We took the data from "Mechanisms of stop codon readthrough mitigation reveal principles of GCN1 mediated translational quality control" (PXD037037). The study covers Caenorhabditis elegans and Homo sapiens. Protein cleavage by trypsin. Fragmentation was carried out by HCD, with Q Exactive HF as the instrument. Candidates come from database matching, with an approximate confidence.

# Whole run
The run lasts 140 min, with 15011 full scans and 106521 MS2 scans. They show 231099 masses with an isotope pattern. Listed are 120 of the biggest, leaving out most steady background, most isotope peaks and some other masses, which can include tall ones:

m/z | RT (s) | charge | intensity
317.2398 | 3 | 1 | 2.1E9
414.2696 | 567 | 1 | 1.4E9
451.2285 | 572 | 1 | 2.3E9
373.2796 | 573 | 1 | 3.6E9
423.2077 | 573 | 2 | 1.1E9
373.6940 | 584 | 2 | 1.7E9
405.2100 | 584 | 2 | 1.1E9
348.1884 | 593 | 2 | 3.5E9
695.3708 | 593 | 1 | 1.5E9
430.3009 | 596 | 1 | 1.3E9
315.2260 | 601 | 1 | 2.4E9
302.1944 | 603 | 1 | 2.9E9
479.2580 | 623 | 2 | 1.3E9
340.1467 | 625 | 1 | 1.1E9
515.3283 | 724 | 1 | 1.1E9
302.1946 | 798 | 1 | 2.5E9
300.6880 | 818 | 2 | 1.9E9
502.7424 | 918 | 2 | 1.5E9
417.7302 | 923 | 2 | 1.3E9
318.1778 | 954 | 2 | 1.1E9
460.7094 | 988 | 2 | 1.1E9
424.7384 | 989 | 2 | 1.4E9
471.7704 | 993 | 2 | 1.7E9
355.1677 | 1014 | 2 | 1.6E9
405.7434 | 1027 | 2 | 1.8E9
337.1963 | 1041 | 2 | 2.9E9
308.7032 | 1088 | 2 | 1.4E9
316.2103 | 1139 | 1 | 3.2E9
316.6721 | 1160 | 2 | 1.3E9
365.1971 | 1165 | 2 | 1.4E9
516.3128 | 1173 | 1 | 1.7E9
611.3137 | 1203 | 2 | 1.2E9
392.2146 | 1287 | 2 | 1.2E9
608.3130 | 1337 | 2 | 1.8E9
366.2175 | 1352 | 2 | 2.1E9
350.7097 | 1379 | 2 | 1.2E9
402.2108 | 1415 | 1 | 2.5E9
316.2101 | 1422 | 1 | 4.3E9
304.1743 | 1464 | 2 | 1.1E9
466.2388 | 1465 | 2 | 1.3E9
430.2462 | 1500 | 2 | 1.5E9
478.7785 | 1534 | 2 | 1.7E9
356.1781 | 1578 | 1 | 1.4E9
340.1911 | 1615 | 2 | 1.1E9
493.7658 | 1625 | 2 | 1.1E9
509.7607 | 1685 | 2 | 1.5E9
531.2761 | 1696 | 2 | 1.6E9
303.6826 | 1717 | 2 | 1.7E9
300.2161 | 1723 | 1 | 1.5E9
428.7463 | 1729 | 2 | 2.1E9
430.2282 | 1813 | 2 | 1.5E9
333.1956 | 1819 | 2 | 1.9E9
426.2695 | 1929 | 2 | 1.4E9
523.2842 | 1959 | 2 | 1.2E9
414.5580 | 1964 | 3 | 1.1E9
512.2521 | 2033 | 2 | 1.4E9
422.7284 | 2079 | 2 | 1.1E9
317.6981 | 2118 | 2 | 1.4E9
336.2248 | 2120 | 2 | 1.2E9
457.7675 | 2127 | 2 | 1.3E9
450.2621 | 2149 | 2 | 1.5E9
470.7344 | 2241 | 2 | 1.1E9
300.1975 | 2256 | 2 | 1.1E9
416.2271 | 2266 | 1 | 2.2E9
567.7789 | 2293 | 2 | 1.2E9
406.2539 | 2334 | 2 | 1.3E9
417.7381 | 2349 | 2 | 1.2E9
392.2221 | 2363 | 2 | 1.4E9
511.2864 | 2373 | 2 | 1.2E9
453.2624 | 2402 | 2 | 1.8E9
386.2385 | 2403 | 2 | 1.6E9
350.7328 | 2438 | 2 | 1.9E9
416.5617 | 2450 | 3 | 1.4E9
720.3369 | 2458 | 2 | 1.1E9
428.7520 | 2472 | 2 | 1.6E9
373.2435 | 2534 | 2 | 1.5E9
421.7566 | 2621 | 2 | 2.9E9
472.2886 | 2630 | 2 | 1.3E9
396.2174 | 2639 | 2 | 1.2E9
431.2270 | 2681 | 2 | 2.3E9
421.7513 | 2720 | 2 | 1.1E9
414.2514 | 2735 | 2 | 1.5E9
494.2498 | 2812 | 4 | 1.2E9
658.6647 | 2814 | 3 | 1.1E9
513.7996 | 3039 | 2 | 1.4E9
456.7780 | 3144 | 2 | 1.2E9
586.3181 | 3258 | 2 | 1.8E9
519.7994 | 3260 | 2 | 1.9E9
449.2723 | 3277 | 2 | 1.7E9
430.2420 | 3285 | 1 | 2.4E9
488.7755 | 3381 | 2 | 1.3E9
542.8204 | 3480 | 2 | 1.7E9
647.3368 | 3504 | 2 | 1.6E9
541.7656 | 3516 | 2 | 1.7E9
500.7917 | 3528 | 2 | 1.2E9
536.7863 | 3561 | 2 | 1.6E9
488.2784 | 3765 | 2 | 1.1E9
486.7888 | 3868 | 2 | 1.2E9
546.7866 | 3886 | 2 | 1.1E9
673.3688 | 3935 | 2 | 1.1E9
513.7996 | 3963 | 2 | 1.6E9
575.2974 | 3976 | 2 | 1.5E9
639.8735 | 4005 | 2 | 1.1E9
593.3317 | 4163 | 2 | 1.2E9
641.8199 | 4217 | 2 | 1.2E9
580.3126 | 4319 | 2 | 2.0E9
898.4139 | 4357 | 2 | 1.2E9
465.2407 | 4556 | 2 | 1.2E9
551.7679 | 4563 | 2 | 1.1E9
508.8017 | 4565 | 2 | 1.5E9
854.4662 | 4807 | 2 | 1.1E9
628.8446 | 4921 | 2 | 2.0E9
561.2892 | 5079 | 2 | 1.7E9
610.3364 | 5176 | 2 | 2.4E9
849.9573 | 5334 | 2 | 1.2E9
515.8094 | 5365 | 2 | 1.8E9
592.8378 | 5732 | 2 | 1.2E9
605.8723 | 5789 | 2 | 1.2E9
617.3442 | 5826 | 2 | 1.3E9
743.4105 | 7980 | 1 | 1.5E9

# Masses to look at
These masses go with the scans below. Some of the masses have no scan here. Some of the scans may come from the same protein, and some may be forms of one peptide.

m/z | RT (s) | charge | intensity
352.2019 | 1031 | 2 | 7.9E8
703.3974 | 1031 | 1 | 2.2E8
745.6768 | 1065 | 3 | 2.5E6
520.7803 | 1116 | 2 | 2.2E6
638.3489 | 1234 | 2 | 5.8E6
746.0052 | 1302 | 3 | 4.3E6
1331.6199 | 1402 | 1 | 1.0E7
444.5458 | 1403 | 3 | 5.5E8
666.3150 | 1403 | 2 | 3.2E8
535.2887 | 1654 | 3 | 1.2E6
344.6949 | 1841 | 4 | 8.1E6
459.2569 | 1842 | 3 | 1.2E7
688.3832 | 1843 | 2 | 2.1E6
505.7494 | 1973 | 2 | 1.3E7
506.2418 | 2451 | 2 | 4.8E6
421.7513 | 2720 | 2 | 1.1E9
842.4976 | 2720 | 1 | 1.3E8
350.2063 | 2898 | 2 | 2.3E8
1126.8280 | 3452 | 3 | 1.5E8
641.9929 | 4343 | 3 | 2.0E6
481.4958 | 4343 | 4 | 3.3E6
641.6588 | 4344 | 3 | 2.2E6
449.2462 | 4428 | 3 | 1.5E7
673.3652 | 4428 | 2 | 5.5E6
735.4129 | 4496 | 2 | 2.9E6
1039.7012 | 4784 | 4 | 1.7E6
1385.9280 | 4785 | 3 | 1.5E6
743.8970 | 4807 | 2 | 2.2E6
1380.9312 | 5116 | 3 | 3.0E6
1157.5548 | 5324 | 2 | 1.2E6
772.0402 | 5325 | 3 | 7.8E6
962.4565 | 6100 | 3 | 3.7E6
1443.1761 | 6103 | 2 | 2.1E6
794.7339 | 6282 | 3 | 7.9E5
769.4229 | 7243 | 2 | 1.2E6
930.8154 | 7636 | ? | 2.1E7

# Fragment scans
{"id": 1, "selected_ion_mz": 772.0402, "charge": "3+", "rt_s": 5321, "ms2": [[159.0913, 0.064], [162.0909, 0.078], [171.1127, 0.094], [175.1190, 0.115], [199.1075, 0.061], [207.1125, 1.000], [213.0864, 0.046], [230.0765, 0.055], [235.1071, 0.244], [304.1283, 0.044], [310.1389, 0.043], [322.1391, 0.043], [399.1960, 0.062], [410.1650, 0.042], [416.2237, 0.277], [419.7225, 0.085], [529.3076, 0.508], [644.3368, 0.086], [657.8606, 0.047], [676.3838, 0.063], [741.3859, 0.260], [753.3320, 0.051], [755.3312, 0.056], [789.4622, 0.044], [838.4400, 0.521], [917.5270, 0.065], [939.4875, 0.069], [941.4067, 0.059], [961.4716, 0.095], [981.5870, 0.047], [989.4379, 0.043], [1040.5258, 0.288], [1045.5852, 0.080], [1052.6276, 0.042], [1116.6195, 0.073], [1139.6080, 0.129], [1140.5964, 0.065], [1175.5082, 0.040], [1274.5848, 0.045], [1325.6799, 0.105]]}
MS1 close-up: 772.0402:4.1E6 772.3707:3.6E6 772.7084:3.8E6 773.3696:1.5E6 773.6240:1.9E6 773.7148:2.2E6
Fragment assignments: 175.1190 -> y1 +R; 416.2237 -> y4 +PGS; 529.3076 -> y5 +I; 644.3368 -> y6 +D; 741.3859 -> y7 +P; 838.4400 -> y8 +P; 419.7225 -> y8++; 939.4875 -> y9 +T; 1040.5258 -> y10 +T; 1139.6080 -> y11 +V; 1325.6799 -> y12 +W; 235.1071 -> b2 +SF; 322.1391 -> b3 +S; 989.4379 -> b10; 1175.5082 -> b11 +W; 1274.5848 -> b12 +V; 399.1960 -> y4-NH3; 304.1283 -> b3-H2O; 207.1125 -> a2; 171.1127 -> int LG; 199.1075 -> int TP; 213.0864 -> int PD; 310.1389 -> int PPD; 159.0913 -> imm(W)
Call: SFSTGSDLGHWVTTPPDIPGSR
Estimated confidence: 99%
Could also be: -
Protein: Mitochondrial outer membrane protein SLC25A46 (SLC25A46, Q96AG3, Homo sapiens)

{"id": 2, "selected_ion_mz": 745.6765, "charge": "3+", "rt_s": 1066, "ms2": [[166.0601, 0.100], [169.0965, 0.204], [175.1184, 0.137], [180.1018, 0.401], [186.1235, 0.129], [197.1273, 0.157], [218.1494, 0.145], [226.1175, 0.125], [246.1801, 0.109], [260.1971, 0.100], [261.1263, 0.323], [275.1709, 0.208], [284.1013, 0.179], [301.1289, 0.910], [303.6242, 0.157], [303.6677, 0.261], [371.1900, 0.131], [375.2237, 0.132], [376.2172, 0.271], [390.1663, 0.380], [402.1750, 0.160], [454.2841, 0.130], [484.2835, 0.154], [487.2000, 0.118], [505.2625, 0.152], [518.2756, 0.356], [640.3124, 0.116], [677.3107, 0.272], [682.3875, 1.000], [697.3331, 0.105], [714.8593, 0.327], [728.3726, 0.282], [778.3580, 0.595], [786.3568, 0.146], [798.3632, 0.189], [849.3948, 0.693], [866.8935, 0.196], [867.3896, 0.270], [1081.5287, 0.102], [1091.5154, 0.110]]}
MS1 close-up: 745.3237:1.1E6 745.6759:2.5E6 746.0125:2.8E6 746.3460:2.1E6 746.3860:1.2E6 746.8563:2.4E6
Fragment assignments: 218.1494 -> y2 +AK; 275.1709 -> y3 +G; 376.2172 -> y4 +T; 505.2625 -> y5 +E; 677.3107 -> y7 +GD; 778.3580 -> y8 +T; 849.3948 -> y9 +A; 798.3632 -> y17++; 866.8935 -> y18++ +H; 261.1263 -> b2 +LM[Oxidation]; 390.1663 -> b3 +E; 640.3124 -> b5 +LH; 697.3331 -> b6 +G; 180.1018 -> y4-NH3++; 197.1273 -> b2-CH4SO; 867.3896 -> y18++ isotope
Call: LM[Oxidation]ELHGEGSSSGK[Carbamidomethyl]ATGDETGAK
Estimated confidence: 70%
Could also be: other (30%)
Protein: Small ribosomal subunit protein eS1 (RPS3A, P61247, Homo sapiens), if the peptide is right

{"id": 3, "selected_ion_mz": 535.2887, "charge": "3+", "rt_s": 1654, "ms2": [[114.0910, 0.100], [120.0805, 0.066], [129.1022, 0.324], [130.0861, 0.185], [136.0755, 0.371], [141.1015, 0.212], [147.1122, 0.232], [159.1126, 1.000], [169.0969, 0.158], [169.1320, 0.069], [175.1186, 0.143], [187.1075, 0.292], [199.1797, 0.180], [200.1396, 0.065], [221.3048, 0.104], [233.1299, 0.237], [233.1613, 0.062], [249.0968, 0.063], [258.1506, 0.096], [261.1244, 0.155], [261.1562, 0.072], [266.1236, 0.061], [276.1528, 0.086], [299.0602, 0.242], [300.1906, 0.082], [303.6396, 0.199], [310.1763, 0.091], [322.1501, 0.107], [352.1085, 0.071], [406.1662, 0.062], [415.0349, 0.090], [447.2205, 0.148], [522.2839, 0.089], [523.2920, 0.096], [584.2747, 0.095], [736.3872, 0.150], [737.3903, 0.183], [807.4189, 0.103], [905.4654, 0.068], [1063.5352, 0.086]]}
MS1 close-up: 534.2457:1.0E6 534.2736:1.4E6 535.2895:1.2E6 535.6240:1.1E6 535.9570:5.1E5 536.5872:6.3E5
Fragment assignments: 147.1122 -> y1 +K; 276.1528 -> y2 +E; 447.2205 -> y4 +GN; 584.2747 -> y5 +H; 1063.5352 -> y9; 187.1075 -> b2 +SV; 300.1906 -> b3 +L; 129.1022 -> y1-H2O; 130.0861 -> y1-NH3; 169.0969 -> b2-H2O; 159.1126 -> a2
Call: SVLLQHQLTHGNEK
Estimated confidence: 99%
Could also be: -
Protein: Zinc finger protein 629 (ZNF629, Q9UEG4, Homo sapiens)

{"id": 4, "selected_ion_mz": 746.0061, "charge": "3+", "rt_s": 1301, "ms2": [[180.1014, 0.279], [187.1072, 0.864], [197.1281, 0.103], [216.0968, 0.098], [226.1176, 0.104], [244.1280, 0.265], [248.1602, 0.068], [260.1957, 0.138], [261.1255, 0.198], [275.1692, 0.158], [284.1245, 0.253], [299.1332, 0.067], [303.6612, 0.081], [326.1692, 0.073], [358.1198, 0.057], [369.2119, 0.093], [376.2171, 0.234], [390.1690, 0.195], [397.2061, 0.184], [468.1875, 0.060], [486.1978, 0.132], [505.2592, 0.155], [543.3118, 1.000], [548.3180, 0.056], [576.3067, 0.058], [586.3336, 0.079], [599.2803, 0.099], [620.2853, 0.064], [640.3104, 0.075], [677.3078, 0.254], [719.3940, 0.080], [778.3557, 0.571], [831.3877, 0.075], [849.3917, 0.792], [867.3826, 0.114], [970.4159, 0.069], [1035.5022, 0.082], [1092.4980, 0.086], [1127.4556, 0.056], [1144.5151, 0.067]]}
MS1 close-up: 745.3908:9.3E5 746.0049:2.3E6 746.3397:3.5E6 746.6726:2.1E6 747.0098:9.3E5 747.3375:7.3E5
Fragment assignments: 275.1692 -> y3 +GAK; 376.2171 -> y4 +T; 505.2592 -> y5 +E; 620.2853 -> y6 +D; 677.3078 -> y7 +G; 778.3557 -> y8 +T; 849.3917 -> y9 +A; 1035.5022 -> y10 +K[Carboxymethyl]; 867.3826 -> y18++; 261.1255 -> b2 +LM[Oxidation]; 390.1690 -> b3 +E; 640.3104 -> b5 +LH; 970.4159 -> b9; 180.1014 -> y4-NH3++; 244.1280 -> y5-H2O++; 831.3877 -> y9-H2O; 197.1281 -> b2-CH4SO; 326.1692 -> b3-CH4SO
Call: LM[Oxidation]ELHGEGSSSGK[Carboxymethyl]ATGDETGAK
Estimated confidence: 75%
Could also be: other (25%)
Protein: Small ribosomal subunit protein eS1 (RPS3A, P61247, Homo sapiens), if the peptide is right

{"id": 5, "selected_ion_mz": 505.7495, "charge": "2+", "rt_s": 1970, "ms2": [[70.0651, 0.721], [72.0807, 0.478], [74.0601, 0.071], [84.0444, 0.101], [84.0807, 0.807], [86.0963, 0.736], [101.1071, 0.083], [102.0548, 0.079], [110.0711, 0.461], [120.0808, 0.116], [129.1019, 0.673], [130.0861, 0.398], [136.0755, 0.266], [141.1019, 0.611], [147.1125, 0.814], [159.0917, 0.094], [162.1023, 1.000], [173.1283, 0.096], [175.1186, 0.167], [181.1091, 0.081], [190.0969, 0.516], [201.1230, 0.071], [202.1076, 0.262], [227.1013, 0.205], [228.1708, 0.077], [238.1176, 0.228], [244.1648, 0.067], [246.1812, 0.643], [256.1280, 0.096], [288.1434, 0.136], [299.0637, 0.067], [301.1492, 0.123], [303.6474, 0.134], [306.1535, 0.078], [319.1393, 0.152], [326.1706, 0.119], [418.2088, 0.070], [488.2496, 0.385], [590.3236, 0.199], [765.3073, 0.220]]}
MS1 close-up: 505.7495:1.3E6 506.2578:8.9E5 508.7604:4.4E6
Fragment assignments: -
Call: no confident match

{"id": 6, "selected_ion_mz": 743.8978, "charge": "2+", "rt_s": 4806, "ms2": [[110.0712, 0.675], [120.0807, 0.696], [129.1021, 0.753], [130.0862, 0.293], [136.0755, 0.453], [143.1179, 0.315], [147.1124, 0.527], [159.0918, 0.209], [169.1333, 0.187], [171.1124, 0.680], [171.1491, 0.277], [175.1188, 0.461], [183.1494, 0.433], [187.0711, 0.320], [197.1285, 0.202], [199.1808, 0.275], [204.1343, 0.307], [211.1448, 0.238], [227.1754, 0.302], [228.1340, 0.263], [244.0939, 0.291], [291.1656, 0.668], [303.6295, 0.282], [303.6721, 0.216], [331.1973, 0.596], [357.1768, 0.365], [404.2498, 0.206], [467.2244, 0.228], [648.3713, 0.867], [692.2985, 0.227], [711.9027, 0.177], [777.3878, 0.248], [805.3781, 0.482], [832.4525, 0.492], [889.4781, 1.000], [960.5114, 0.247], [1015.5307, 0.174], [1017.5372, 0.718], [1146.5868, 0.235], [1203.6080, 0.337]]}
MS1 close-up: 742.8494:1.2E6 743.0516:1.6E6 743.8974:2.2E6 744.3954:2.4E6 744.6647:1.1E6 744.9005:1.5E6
Fragment assignments: 147.1124 -> y1 +K; 204.1343 -> y2 +G; 291.1656 -> y3 +S; 404.2498 -> y4 +L; 648.3713 -> y6 +PF; 832.4525 -> y8 +PS; 889.4781 -> y9 +G; 960.5114 -> y10 +A; 1017.5372 -> y11 +G; 1146.5868 -> y12 +E; 1203.6080 -> y13 +G; 171.1124 -> b2 +IG; 129.1021 -> y1-H2O; 130.0862 -> y1-NH3; 143.1179 -> a2; 187.0711 -> int GE; 228.1340 -> int GLG; 244.0939 -> int GEG; 357.1768 -> int GLGE; 120.0807 -> imm(F)
Call: IGLGEGAGPSPFLSGK
Estimated confidence: 99%
Could also be: -
Protein: Zinc finger protein 629 (ZNF629, Q9UEG4, Homo sapiens)

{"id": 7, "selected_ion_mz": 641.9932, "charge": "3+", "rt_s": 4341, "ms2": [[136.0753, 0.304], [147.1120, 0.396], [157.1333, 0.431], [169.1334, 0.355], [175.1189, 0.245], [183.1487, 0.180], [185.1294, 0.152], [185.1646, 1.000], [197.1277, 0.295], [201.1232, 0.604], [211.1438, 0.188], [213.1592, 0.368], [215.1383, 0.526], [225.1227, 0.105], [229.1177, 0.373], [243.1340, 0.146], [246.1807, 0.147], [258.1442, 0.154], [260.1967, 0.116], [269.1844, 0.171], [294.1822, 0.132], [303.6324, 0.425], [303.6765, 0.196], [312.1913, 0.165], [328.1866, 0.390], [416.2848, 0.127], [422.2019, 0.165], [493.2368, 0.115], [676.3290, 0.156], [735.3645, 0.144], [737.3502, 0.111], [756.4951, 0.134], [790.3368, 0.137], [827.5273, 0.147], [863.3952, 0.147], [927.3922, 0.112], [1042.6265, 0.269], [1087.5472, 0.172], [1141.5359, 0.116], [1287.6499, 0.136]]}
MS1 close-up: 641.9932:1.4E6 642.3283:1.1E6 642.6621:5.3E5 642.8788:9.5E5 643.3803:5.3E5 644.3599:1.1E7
Fragment assignments: 147.1120 -> y1 +K; 790.3368 -> y6; 927.3922 -> y7 +H; 1141.5359 -> y9 +TL; 676.3290 -> y11++ +PL; 213.1592 -> b2 +VL; 328.1866 -> b3 +D; 258.1442 -> y2-NH3; 863.3952 -> y7-CH4SO; 185.1646 -> a2; 294.1822 -> int PLT-H2O; 312.1913 -> int PLT
Call: VLDIMPLTLHAC[Carbamidomethyl]M[Oxidation]HQK selected as M+1
Estimated confidence: 90%
Could also be: -
Protein: ATP-dependent RNA helicase DDX24 (DDX24, Q9GZR7, Homo sapiens)

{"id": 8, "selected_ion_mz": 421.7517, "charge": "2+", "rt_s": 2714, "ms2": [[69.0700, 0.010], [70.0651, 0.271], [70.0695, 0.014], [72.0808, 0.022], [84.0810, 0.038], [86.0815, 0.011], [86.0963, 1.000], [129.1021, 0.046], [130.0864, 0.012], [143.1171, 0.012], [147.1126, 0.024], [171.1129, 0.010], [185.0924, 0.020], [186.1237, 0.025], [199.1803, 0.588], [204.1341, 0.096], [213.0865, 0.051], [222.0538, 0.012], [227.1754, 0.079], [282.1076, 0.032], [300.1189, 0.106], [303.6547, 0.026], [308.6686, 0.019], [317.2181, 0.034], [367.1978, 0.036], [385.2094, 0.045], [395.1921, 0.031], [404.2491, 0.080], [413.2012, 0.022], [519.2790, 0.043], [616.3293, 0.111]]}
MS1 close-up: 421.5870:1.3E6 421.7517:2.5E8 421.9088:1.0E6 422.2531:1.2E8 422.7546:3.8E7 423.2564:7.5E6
Fragment assignments: 147.1126 -> y1 +K; 204.1341 -> y2 +G; 317.2181 -> y3 +I; 404.2491 -> y4 +S; 519.2790 -> y5 +D; 616.3293 -> y6 +P; 308.6686 -> y6++; 227.1754 -> b2 +LI; 129.1021 -> y1-H2O; 130.0864 -> y1-NH3; 186.1237 -> y2-H2O; 199.1803 -> a2; 143.1171 -> int IG-CO; 171.1129 -> int IG; 185.0924 -> int PD-CO; 213.0865 -> int PD; 282.1076 -> int PDS-H2O; 300.1189 -> int PDS; 413.2012 -> int IPDS; 70.0651 -> imm(P); 84.0810 -> imm(K-NH3); 86.0963 -> imm(L/I)
Call: LIPDSIGK
Estimated confidence: 99%
Could also be: -
Protein: Small ribosomal subunit protein eS1 (RPS3A, P61247, Homo sapiens) (or a close relative)

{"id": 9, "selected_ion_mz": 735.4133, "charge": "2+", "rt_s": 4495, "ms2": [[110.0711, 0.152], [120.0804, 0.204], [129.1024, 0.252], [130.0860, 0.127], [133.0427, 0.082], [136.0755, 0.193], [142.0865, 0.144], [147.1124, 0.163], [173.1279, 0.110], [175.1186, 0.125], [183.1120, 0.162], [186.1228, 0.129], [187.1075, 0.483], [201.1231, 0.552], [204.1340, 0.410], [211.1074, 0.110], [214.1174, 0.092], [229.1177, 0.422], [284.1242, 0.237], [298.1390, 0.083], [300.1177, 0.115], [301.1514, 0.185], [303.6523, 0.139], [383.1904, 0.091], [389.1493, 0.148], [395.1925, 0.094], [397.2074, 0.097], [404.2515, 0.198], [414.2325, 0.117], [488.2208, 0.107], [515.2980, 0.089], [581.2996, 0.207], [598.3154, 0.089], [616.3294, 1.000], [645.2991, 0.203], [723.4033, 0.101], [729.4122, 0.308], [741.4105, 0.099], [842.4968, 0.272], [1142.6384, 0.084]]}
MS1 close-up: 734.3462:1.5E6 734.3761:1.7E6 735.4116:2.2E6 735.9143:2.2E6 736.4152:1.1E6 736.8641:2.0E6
Against scan 8, the neutral mass is about 627.32 Da heavier. Recurring here: that scan's y1, y2, y4 and y6.
Fragment assignments: 147.1124 -> y1 +K; 204.1340 -> y2 +G; 404.2515 -> y4 +SI; 616.3294 -> y6 +PD; 729.4122 -> y7 +I; 842.4968 -> y8 +L; 1142.6384 -> y10 +NK[Carboxymethyl]; 229.1177 -> b2 +EV; 741.4105 -> b6; 129.1024 -> y1-H2O; 130.0860 -> y1-NH3; 186.1228 -> y2-H2O; 187.1075 -> y2-NH3; 598.3154 -> y6-H2O; 211.1074 -> b2-H2O; 723.4033 -> b6-H2O; 201.1231 -> a2; 214.1174 -> int VN; 300.1177 -> int PDS; 301.1514 -> int NK[Carboxymethyl]; 414.2325 -> int NK[Carboxymethyl]L
Call: EVVNK[Carboxymethyl]LIPDSIGK
Estimated confidence: 75%
Could also be: other (25%)
Protein: Small ribosomal subunit protein eS1 (RPS3A, P61247, Homo sapiens), if the peptide is right

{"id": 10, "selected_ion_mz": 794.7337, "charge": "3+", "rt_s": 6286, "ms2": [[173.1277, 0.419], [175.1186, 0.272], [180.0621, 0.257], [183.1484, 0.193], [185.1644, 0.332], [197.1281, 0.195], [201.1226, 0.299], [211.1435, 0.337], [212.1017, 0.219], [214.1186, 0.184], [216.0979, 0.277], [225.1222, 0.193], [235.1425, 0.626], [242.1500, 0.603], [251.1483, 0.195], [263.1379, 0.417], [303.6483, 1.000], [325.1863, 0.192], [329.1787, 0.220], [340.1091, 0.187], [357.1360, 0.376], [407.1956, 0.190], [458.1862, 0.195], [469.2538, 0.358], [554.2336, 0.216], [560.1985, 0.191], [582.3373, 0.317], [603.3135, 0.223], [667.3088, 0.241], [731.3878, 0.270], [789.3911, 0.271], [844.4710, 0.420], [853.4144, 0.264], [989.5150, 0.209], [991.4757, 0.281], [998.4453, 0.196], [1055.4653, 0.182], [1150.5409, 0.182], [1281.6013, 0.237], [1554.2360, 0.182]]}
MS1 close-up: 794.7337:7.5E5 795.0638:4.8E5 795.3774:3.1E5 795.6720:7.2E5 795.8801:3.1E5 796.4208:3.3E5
Fragment assignments: 407.1956 -> y3 +EMK; 554.2336 -> y4 +M[Oxidation]; 667.3088 -> y5 +L; 853.4144 -> y7 +SV; 1055.4653 -> y9 +SD; 263.1379 -> b2 +VY; 731.3878 -> b6; 844.4710 -> b7 +I; 603.3135 -> y5-CH4SO; 991.4757 -> y9-CH4SO; 235.1425 -> a2; 325.1863 -> int PVQ; 469.2538 -> int AFLH
Call: VYAFLHIPVQSASDSVLM[Oxidation]EMK selected as M+1
Estimated confidence: 85%
Could also be: VYAFLHIPVQSASDSVLMEM[Oxidation]K selected as M+1 (5%)
The doubt is over which residue is modified.
Protein: Threonylcarbamoyladenosine tRNA methylthiotransferase (CDKAL1, Q5VV42, Homo sapiens)

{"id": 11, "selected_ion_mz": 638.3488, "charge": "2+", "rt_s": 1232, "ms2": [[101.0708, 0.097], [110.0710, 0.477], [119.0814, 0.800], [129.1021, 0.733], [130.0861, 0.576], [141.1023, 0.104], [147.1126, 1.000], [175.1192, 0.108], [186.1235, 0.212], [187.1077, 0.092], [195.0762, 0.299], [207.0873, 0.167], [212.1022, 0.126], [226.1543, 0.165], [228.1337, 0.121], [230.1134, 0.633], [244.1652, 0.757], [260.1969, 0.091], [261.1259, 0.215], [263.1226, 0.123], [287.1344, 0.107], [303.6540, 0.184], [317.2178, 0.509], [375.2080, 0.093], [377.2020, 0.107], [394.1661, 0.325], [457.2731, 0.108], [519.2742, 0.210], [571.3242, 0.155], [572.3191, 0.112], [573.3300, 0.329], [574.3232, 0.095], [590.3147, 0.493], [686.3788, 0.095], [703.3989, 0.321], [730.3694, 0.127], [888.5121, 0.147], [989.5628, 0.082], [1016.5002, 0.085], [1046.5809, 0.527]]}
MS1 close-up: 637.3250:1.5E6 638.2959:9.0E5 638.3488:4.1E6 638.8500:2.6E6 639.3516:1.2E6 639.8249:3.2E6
Fragment assignments: 147.1126 -> y1 +K; 260.1969 -> y2 +L; 317.2178 -> y3 +G; 519.2742 -> y5 +SD; 590.3147 -> y6 +A; 703.3989 -> y7 +I; 888.5121 -> y8 +K[Carbamidomethyl]; 989.5628 -> y9 +T; 1046.5809 -> y10 +G; 230.1134 -> b2 +TQ; 287.1344 -> b3 +G; 686.3788 -> b6 +TK[Carbamidomethyl]I; 1016.5002 -> b10; 129.1021 -> y1-H2O; 130.0861 -> y1-NH3; 212.1022 -> b2-H2O; 457.2731 -> int GTK[Carbamidomethyl]I; 101.0708 -> imm(Q)
Call: TQGTK[Carbamidomethyl]IASDGLK
Estimated confidence: 90%
Could also be: -
Protein: Small ribosomal subunit protein eS1 (RPS3A, P61247, Homo sapiens)

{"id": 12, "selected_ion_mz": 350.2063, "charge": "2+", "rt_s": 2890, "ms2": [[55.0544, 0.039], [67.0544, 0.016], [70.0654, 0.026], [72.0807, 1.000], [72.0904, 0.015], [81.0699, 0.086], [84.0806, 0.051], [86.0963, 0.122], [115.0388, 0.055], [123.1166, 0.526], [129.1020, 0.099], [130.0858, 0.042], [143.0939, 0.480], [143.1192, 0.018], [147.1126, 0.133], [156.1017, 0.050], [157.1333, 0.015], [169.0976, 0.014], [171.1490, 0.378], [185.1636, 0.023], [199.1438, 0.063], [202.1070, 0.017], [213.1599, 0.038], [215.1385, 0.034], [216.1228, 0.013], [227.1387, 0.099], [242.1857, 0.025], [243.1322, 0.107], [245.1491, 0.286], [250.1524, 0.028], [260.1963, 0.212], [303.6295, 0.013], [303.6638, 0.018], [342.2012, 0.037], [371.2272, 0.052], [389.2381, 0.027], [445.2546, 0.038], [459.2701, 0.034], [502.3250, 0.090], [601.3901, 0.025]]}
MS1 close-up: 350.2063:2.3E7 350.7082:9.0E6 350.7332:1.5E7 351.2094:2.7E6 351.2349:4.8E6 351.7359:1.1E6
Fragment assignments: -
Call: unassigned

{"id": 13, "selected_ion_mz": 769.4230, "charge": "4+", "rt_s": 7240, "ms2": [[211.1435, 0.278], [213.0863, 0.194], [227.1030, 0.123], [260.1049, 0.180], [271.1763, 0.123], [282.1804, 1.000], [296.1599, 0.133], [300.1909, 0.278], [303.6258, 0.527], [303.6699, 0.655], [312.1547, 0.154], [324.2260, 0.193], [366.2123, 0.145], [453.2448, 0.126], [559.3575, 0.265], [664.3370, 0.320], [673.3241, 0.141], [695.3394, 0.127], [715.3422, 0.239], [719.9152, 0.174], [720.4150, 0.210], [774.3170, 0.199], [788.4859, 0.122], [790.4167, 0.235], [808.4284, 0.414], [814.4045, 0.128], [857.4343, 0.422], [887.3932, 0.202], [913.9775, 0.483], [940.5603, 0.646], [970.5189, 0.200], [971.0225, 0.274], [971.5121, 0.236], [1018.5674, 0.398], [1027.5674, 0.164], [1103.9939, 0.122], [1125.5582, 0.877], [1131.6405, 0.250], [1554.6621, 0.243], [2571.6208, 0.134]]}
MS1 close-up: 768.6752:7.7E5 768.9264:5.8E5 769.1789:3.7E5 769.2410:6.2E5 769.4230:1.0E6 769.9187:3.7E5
Fragment assignments: 971.0225 -> y17++; 1027.5674 -> y18++ +I; 453.2448 -> b8++; 1018.5674 -> b9 +I; 1131.6405 -> b10 +I
Call: QDYLKGLSIIGVQQIDRVVEVVEETIK selected as M+3
Estimated confidence: 10%
Could also be: QDYLKGLSIIGVQ[Deamidated]QIDRVVEVVEETIK selected as M+2 (10%); QDYLKGLSIIGVQQ[Deamidated]IDRVVEVVEETIK selected as M+2 (10%); other (70%)
The 1 Da shift has two readings: isotope or deamidation.
Protein: Threonylcarbamoyladenosine tRNA methylthiotransferase (CDKAL1, Q5VV42, Homo sapiens), if the peptide is right

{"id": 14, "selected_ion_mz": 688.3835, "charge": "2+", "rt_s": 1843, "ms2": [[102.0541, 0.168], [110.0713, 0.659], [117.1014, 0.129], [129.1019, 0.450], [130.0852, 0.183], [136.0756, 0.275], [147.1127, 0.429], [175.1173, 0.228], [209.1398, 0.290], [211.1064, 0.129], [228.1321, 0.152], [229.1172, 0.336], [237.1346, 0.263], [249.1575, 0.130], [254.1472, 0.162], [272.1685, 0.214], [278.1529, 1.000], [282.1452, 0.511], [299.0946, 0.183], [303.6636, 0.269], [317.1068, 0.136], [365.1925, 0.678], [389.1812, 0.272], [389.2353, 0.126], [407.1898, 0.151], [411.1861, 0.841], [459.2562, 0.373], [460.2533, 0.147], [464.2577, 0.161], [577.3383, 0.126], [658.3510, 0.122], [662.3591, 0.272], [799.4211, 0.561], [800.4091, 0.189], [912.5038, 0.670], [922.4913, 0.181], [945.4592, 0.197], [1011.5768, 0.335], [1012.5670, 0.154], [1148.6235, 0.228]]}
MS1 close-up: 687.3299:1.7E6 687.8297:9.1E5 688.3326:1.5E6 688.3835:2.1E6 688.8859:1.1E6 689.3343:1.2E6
Fragment assignments: 175.1173 -> y1 +R; 272.1685 -> y2 +P; 662.3591 -> y5 +YQV; 799.4211 -> y6 +H; 912.5038 -> y7 +I; 1011.5768 -> y8 +V; 1148.6235 -> y9 +H; 228.1321 -> b2 +VQ; 365.1925 -> b3 +H; 464.2577 -> b4 +V; 577.3383 -> b5 +I; 211.1064 -> b2-NH3; 110.0713 -> imm(H); 136.0756 -> imm(Y)
Call: VQHVIHYQVPR
Estimated confidence: 99%
Could also be: -
Protein: ATP-dependent RNA helicase DDX24 (DDX24, Q9GZR7, Homo sapiens)

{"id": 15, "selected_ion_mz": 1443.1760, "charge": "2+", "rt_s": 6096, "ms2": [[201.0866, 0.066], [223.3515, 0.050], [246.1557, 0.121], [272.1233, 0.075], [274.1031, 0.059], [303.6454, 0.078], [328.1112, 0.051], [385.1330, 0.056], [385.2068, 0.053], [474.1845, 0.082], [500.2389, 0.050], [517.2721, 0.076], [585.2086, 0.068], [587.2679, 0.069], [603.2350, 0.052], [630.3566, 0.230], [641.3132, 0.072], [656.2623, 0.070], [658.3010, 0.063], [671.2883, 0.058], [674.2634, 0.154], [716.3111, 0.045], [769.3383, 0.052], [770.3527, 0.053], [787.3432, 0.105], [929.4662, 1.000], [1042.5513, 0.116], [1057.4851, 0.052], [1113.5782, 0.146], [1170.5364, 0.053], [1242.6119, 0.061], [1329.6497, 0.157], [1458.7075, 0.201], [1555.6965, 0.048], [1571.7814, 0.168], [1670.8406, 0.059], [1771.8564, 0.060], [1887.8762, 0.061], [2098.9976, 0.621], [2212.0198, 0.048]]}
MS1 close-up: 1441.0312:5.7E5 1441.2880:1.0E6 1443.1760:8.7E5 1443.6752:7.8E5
Fragment assignments: 246.1557 -> y2 +AR; 517.2721 -> y5 +AAE; 630.3566 -> y6 +I; 929.4662 -> y9 +PSD; 1042.5513 -> y10 +L; 1113.5782 -> y11 +A; 1242.6119 -> y12 +E; 1329.6497 -> y13 +S; 1458.7075 -> y14 +E; 1571.7814 -> y15 +I; 1670.8406 -> y16 +V; 2098.9976 -> y20; 201.0866 -> b2 +AE; 272.1233 -> b3 +A; 603.2350 -> b6 +ESD; 674.2634 -> b7 +A; 787.3432 -> b8 +L; 500.2389 -> y5-NH3; 585.2086 -> b6-H2O; 656.2623 -> b7-H2O; 769.3383 -> b8-H2O; 274.1031 -> int SDA; 328.1112 -> int PDD; 385.2068 -> int IAAE; 641.3132 -> int PDDTVI
Call: AEAESDALPDDTVIESEALPSDIAAEAR
Estimated confidence: 99%
Could also be: -
Protein: ATP-dependent RNA helicase DDX24 (DDX24, Q9GZR7, Homo sapiens)

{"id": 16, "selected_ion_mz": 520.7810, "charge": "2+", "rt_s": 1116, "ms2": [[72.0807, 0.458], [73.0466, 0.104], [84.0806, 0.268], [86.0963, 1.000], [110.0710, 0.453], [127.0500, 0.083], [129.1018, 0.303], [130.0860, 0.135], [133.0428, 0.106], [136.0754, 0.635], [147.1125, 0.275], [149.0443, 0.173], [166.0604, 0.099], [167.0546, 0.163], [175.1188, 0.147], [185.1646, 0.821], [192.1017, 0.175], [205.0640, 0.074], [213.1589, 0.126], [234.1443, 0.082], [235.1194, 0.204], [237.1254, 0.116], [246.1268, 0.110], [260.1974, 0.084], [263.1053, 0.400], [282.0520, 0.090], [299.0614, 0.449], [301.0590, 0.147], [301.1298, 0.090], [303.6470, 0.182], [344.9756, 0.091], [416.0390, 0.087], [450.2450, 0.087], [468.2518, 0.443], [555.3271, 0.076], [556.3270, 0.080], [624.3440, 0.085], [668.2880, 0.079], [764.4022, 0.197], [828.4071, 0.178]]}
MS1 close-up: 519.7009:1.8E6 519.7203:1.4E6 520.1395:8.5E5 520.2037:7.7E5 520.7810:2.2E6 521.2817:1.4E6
Fragment assignments: 147.1125 -> y1 +K; 234.1443 -> y2 +S; 468.2518 -> y4 +PH; 624.3440 -> y6 +GV; 828.4071 -> y8 +GM[Oxidation]; 213.1589 -> b2 +VI; 129.1018 -> y1-H2O; 130.0860 -> y1-NH3; 450.2450 -> y4-H2O; 764.4022 -> y8-CH4SO; 185.1646 -> a2; 205.0640 -> int GM[Oxidation]; 235.1194 -> int PH; 72.0807 -> imm(V); 84.0806 -> imm(K-NH3); 86.0963 -> imm(L/I); 110.0710 -> imm(H)
Call: VIGM[Oxidation]GVPHSK
Estimated confidence: 99%
Could also be: -
Protein: Mitochondrial outer membrane protein SLC25A46 (SLC25A46, Q96AG3, Homo sapiens)

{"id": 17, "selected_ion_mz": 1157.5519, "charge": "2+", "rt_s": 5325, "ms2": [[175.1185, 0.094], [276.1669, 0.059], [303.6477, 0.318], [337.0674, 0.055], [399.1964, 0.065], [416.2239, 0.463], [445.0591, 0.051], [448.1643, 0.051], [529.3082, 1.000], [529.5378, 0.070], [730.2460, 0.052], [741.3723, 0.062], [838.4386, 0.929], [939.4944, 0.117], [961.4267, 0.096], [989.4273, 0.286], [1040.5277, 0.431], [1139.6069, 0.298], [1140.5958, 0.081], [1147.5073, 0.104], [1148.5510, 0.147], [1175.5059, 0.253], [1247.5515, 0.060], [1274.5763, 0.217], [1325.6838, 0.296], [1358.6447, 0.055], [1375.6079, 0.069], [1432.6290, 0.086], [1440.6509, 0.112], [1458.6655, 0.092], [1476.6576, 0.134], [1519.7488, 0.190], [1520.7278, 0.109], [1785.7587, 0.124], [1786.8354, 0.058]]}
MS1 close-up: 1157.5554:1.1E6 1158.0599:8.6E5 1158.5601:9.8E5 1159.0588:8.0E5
The same neutral mass as scan 1, in a different charge state and at about the same time. Shared peaks include that scan's y1, y4, y5, y8, y9, y10, y11 and y12.
Fragment assignments: 175.1185 -> y1 +R; 416.2239 -> y4 +PGS; 529.3082 -> y5 +I; 838.4386 -> y8 +PPD; 939.4944 -> y9 +T; 1040.5277 -> y10 +T; 1139.6069 -> y11 +V; 1325.6838 -> y12 +W; 1519.7488 -> y14 +GH; 989.4273 -> b10; 1175.5059 -> b11 +W; 1274.5763 -> b12 +V; 1375.6079 -> b13 +T; 1476.6576 -> b14 +T; 399.1964 -> y4-NH3; 1458.6655 -> b14-H2O; 1147.5073 -> a11; 1148.5510 -> parent-H2O++
Call: SFSTGSDLGHWVTTPPDIPGSR
Estimated confidence: 90%
Could also be: -
Protein: Mitochondrial outer membrane protein SLC25A46 (SLC25A46, Q96AG3, Homo sapiens)

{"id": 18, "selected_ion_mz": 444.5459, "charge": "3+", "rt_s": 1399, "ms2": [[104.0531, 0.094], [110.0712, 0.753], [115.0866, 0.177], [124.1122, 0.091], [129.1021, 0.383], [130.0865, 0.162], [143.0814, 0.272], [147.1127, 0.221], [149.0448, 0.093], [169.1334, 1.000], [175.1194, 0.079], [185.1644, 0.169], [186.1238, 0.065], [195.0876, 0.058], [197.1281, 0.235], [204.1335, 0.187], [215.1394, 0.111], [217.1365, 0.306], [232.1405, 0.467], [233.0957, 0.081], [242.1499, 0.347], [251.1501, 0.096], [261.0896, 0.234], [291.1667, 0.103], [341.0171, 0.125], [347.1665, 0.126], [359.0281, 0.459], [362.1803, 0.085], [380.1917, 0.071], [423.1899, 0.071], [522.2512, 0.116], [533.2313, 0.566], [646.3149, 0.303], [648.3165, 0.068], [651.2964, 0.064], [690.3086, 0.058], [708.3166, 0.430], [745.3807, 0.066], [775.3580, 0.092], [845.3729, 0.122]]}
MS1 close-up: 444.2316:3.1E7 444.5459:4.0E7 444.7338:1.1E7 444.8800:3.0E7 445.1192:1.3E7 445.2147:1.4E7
Fragment assignments: 147.1127 -> y1 +K; 204.1335 -> y2 +G; 291.1667 -> y3 +S; 522.2512 -> y6 +GSS; 651.2964 -> y7 +E; 708.3166 -> y8 +G; 845.3729 -> y9 +H; 423.1899 -> y9++; 129.1021 -> y1-H2O; 130.0865 -> y1-NH3; 186.1238 -> y2-H2O; 690.3086 -> y8-H2O; 217.1365 -> a2; 362.1803 -> int ELH-H2O; 380.1917 -> int ELH; 104.0531 -> imm(M); 110.0712 -> imm(H)
Call: LMELHGEGSSSGK
Estimated confidence: 99%
Could also be: -
Protein: Small ribosomal subunit protein eS1 (RPS3A, P61247, Homo sapiens)

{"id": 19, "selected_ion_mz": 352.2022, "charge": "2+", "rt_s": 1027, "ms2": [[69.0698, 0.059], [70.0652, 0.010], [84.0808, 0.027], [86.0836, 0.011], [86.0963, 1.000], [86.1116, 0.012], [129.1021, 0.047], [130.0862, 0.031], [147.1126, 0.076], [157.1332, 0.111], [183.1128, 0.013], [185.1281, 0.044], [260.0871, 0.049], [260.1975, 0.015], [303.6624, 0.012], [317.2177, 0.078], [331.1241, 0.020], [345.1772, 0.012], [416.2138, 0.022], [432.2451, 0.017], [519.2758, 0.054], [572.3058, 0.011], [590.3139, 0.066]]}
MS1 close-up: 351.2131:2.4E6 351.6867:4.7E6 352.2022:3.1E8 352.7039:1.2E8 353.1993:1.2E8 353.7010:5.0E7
Relative to scan 11, this peptide measures about 572.29 Da lighter. The peaks in common include scan 11's y1, y2, y3, y5 and y6.
Fragment assignments: 147.1126 -> y1 +K; 260.1975 -> y2 +L; 317.2177 -> y3 +G; 432.2451 -> y4 +D; 519.2758 -> y5 +S; 590.3139 -> y6 +A; 185.1281 -> b2 +IA; 129.1021 -> y1-H2O; 130.0862 -> y1-NH3; 572.3058 -> y6-H2O; 157.1332 -> a2; 260.0871 -> int SDG; 331.1241 -> int ASDG; 84.0808 -> imm(K-NH3); 86.0963 -> imm(L/I)
Call: IASDGLK
Estimated confidence: 99%
Could also be: -
Protein: Small ribosomal subunit protein eS1 (RPS3A, P61247, Homo sapiens)

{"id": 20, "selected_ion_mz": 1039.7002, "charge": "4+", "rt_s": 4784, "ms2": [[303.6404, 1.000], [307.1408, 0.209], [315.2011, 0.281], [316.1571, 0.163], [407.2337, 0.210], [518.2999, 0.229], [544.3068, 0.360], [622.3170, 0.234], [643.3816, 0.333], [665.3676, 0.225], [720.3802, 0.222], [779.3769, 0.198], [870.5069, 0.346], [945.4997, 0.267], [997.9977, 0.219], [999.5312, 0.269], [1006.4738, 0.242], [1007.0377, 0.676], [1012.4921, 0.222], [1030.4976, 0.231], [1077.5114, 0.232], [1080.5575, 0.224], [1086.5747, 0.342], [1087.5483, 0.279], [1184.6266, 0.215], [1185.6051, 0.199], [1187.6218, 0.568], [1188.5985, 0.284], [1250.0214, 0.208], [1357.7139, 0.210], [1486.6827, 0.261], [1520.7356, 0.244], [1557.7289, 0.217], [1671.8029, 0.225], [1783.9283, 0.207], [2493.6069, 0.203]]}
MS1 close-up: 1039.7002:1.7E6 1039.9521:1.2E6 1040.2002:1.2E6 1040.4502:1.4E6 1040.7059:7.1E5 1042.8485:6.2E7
Fragment assignments: 315.2011 -> y3 +APK; 544.3068 -> y5 +QT; 643.3816 -> y6 +V; 870.5069 -> y8 +NL; 999.5312 -> y9 +E; 1086.5747 -> y10 +S; 1187.6218 -> y11 +T; 1520.7356 -> y14 +GEM[Oxidation]; 1087.5483 -> b9
Call: EFEVKDPELEAQGDDM[Oxidation]VC[Carbamidomethyl]DDPEAGEM[Oxidation]TSENLVQTAPK
Estimated confidence: 90%
Could also be: -
Protein: ATP-dependent RNA helicase DDX24 (DDX24, Q9GZR7, Homo sapiens)

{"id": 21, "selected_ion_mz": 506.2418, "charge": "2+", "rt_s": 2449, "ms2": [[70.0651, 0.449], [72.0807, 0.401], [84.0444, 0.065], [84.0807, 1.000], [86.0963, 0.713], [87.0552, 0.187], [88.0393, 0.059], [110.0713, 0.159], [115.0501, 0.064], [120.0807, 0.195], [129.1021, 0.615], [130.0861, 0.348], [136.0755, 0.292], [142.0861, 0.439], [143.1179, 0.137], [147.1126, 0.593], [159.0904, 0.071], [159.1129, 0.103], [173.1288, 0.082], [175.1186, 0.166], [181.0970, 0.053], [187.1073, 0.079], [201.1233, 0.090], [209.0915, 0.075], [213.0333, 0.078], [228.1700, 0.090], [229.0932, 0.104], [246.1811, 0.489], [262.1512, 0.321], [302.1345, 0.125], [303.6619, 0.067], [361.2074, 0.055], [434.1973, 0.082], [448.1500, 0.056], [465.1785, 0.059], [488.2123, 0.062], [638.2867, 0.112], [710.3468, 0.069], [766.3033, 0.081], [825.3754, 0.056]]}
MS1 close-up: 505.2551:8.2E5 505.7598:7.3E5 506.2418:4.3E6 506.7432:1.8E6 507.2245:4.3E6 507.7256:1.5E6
Fragment assignments: 147.1126 -> y1 +K; 246.1811 -> y2 +V; 361.2074 -> y3 +D; 710.3468 -> y5 +WY; 825.3754 -> y6 +D; 302.1345 -> b2 +K[Carboxymethyl]D; 488.2123 -> b3 +W; 766.3033 -> b5 +YD; 129.1021 -> y1-H2O; 130.0861 -> y1-NH3; 228.1700 -> y2-H2O; 159.1129 -> a1; 465.1785 -> int DWY; 72.0807 -> imm(V); 84.0807 -> imm(K-NH3); 88.0393 -> imm(D); 136.0755 -> imm(Y); 159.0904 -> imm(W)
Call: K[Carboxymethyl]DWYDVK
Estimated confidence: 75%
Could also be: other (25%)
Protein: Small ribosomal subunit protein eS1 (RPS3A, P61247, Homo sapiens), if the peptide is right

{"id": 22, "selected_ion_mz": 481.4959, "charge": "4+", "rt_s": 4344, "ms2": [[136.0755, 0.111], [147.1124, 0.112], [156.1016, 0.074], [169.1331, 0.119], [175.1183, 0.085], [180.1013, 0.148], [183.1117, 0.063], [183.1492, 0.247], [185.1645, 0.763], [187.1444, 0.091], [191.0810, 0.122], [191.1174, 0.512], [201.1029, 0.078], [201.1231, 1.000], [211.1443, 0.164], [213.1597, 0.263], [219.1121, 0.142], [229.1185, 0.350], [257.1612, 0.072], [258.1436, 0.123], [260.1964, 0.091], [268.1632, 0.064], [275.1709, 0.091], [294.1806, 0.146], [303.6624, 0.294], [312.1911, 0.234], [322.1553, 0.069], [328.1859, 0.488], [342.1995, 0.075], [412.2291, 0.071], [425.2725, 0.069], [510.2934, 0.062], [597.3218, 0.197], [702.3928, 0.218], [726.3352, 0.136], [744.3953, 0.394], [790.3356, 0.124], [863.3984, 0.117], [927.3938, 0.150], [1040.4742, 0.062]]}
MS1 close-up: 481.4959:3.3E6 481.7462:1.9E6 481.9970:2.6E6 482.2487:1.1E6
Fragment assignments: 147.1124 -> y1 +K; 275.1709 -> y2 +Q; 412.2291 -> y3 +H; 790.3356 -> y6 +AC[Carbamidomethyl]M[Oxidation]; 927.3938 -> y7 +H; 1040.4742 -> y8 +L; 213.1597 -> b2 +VL; 328.1859 -> b3 +D; 257.1612 -> y2-H2O; 258.1436 -> y2-NH3; 726.3352 -> y6-CH4SO; 863.3984 -> y7-CH4SO; 185.1645 -> a2; 294.1806 -> int PLT-H2O; 312.1911 -> int PLT; 342.1995 -> int LDI; 425.2725 -> int PLTL
Call: VLDIMPLTLHAC[Carbamidomethyl]M[Oxidation]HQK
Estimated confidence: 99%
Could also be: -
Protein: ATP-dependent RNA helicase DDX24 (DDX24, Q9GZR7, Homo sapiens)

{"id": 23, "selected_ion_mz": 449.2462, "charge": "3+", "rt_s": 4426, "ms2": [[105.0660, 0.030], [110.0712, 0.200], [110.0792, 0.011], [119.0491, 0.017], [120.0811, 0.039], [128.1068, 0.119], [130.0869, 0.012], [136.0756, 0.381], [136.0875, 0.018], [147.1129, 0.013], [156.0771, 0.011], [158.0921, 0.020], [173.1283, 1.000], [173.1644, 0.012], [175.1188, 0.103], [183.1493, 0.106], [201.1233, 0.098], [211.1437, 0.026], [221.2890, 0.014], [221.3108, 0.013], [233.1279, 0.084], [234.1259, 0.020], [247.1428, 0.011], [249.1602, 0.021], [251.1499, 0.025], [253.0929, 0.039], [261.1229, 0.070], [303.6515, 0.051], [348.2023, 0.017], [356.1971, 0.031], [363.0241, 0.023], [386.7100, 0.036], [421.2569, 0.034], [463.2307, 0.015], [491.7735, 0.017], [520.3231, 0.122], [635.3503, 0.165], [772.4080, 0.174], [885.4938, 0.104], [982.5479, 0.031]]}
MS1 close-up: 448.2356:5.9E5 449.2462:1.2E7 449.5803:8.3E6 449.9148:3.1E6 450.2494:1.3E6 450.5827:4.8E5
Fragment assignments: 175.1188 -> y1 +R; 421.2569 -> y3 +FV; 520.3231 -> y4 +V; 635.3503 -> y5 +D; 772.4080 -> y6 +H; 386.7100 -> y6++; 885.4938 -> y7 +L; 982.5479 -> y8 +P; 491.7735 -> y8++; 201.1233 -> b2 +SI; 356.1971 -> b6++; 158.0921 -> y1-NH3; 173.1283 -> a2; 183.1493 -> int PL-CO; 211.1437 -> int PL; 233.1279 -> int YP-CO; 247.1428 -> int VF; 251.1499 -> int LH; 253.0929 -> int HD; 261.1229 -> int YP; 348.2023 -> int PLH; 463.2307 -> int PLHD; 110.0712 -> imm(H); 120.0811 -> imm(F); 136.0756 -> imm(Y)
Call: SIYPLHDVFVR
Estimated confidence: 99%
Could also be: -
Protein: Small ribosomal subunit protein eS1 (RPS3A, P61247, Homo sapiens)

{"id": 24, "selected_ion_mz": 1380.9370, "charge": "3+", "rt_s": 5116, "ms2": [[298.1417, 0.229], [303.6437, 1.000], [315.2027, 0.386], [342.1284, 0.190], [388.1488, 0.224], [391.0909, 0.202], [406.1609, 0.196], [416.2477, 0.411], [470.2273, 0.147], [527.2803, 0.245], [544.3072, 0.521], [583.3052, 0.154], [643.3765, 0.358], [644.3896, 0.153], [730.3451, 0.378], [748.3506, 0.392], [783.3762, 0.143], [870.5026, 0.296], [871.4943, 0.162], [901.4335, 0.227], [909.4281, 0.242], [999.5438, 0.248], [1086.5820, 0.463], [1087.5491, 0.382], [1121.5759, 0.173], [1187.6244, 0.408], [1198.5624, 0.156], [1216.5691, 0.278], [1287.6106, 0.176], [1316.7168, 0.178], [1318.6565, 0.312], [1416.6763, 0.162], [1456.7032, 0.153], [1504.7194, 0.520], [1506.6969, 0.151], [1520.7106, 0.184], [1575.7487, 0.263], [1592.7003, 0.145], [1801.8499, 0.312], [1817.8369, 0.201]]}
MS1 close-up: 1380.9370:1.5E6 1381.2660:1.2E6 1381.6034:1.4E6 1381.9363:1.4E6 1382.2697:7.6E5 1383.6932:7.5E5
Fragment assignments: 315.2027 -> y3 +APK; 416.2477 -> y4 +T; 544.3072 -> y5 +Q; 643.3765 -> y6 +V; 870.5026 -> y8 +NL; 999.5438 -> y9 +E; 1086.5820 -> y10 +S; 1187.6244 -> y11 +T; 1318.6565 -> y12 +M; 1504.7194 -> y14 +GE; 1575.7487 -> y15 +A; 1801.8499 -> y17 +PE; 901.4335 -> y17++; 406.1609 -> b3 +EFE; 748.3506 -> b6 +VKD; 1216.5691 -> b10; 1287.6106 -> b11 +A; 527.2803 -> y5-NH3; 388.1488 -> b3-H2O; 730.3451 -> b6-H2O; 1198.5624 -> b10-H2O; 298.1417 -> int PEA; 342.1284 -> int DPE; 391.0909 -> int C[Carbamidomethyl]DD; 470.2273 -> int KDPE
Call: EFEVKDPELEAQGDDM[Oxidation]VC[Carbamidomethyl]DDPEAGEMTSENLVQTAPK selected as M+1
Estimated confidence: 90%
Could also be: -
Protein: ATP-dependent RNA helicase DDX24 (DDX24, Q9GZR7, Homo sapiens)

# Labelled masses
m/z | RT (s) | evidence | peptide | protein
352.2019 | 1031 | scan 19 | IASDGLK | RPS3A
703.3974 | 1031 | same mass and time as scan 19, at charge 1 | IASDGLK | RPS3A
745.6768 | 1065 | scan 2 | LM[Oxidation]ELHGEGSSSGK[Carbamidomethyl]ATGDETGAK (uncertain) | RPS3A, if the peptide is right
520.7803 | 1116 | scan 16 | VIGM[Oxidation]GVPHSK | SLC25A46
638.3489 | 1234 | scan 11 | TQGTK[Carbamidomethyl]IASDGLK | RPS3A
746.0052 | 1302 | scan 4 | LM[Oxidation]ELHGEGSSSGK[Carboxymethyl]ATGDETGAK (uncertain) | RPS3A, if the peptide is right
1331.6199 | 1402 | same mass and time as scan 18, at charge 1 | LMELHGEGSSSGK | RPS3A
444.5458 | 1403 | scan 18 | LMELHGEGSSSGK | RPS3A
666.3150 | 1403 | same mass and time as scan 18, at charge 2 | LMELHGEGSSSGK | RPS3A
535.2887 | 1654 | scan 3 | SVLLQHQLTHGNEK | ZNF629
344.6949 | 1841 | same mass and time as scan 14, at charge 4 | VQHVIHYQVPR | DDX24
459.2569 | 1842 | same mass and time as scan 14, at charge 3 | VQHVIHYQVPR | DDX24
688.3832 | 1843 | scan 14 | VQHVIHYQVPR | DDX24
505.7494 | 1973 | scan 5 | unknown | -
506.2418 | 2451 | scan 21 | K[Carboxymethyl]DWYDVK (uncertain) | RPS3A, if the peptide is right
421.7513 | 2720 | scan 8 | LIPDSIGK | RPS3A (or a close relative)
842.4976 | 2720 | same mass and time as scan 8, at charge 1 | LIPDSIGK | RPS3A (or a close relative)
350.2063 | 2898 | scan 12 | unknown | -
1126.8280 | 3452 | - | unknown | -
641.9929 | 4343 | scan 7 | VLDIMPLTLHAC[Carbamidomethyl]M[Oxidation]HQK selected as M+1 | DDX24
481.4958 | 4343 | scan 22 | VLDIMPLTLHAC[Carbamidomethyl]M[Oxidation]HQK | DDX24
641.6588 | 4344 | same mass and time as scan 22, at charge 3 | VLDIMPLTLHAC[Carbamidomethyl]M[Oxidation]HQK | DDX24
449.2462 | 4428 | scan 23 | SIYPLHDVFVR | RPS3A
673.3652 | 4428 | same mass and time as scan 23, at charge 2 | SIYPLHDVFVR | RPS3A
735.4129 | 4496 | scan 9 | EVVNK[Carboxymethyl]LIPDSIGK (uncertain) | RPS3A, if the peptide is right
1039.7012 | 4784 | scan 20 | EFEVKDPELEAQGDDM[Oxidation]VC[Carbamidomethyl]DDPEAGEM[Oxidation]TSENLVQTAPK | DDX24
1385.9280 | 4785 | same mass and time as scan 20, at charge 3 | EFEVKDPELEAQGDDM[Oxidation]VC[Carbamidomethyl]DDPEAGEM[Oxidation]TSENLVQTAPK | DDX24
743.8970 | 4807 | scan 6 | IGLGEGAGPSPFLSGK | ZNF629
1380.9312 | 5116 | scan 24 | EFEVKDPELEAQGDDM[Oxidation]VC[Carbamidomethyl]DDPEAGEMTSENLVQTAPK selected as M+1 | DDX24
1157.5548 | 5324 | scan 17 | SFSTGSDLGHWVTTPPDIPGSR | SLC25A46
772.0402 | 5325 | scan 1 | SFSTGSDLGHWVTTPPDIPGSR | SLC25A46
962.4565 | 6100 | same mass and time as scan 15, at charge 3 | AEAESDALPDDTVIESEALPSDIAAEAR | DDX24
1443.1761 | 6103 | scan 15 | AEAESDALPDDTVIESEALPSDIAAEAR | DDX24
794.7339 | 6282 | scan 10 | VYAFLHIPVQSASDSVLM[Oxidation]EMK selected as M+1 (site uncertain) | CDKAL1
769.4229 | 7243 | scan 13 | QDYLKGLSIIGVQQIDRVVEVVEETIK selected as M+3 (only a guess) | CDKAL1, if the peptide is right
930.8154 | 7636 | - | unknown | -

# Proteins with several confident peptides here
- Scans 1, 16 and 17: 2 peptides of Mitochondrial outer membrane protein SLC25A46 (SLC25A46, Q96AG3, Homo sapiens). These scans cover residues 32-53 and 247-256 of its 418 residues.
- Scans 3 and 6: 2 peptides of Zinc finger protein 629 (ZNF629, Q9UEG4, Homo sapiens). These scans cover residues 675-688 and 697-712 of its 869 residues.
- Scans 7, 14, 15, 20, 22 and 24: 4 peptides of ATP-dependent RNA helicase DDX24 (DDX24, Q9GZR7, Homo sapiens). These scans cover residues 117-153, 291-318, 609-624 and 656-666 of its 859 residues.
- Scans 8, 11, 18, 19 and 23: 5 peptides of Small ribosomal subunit protein eS1 (RPS3A, P61247, Homo sapiens). These scans cover residues 52-63, 188-195, 203-213 and 228-240 of its 264 residues. 1 of the peptides could also come from a close relative. Scans 2, 4, 9 and 21 may belong here too.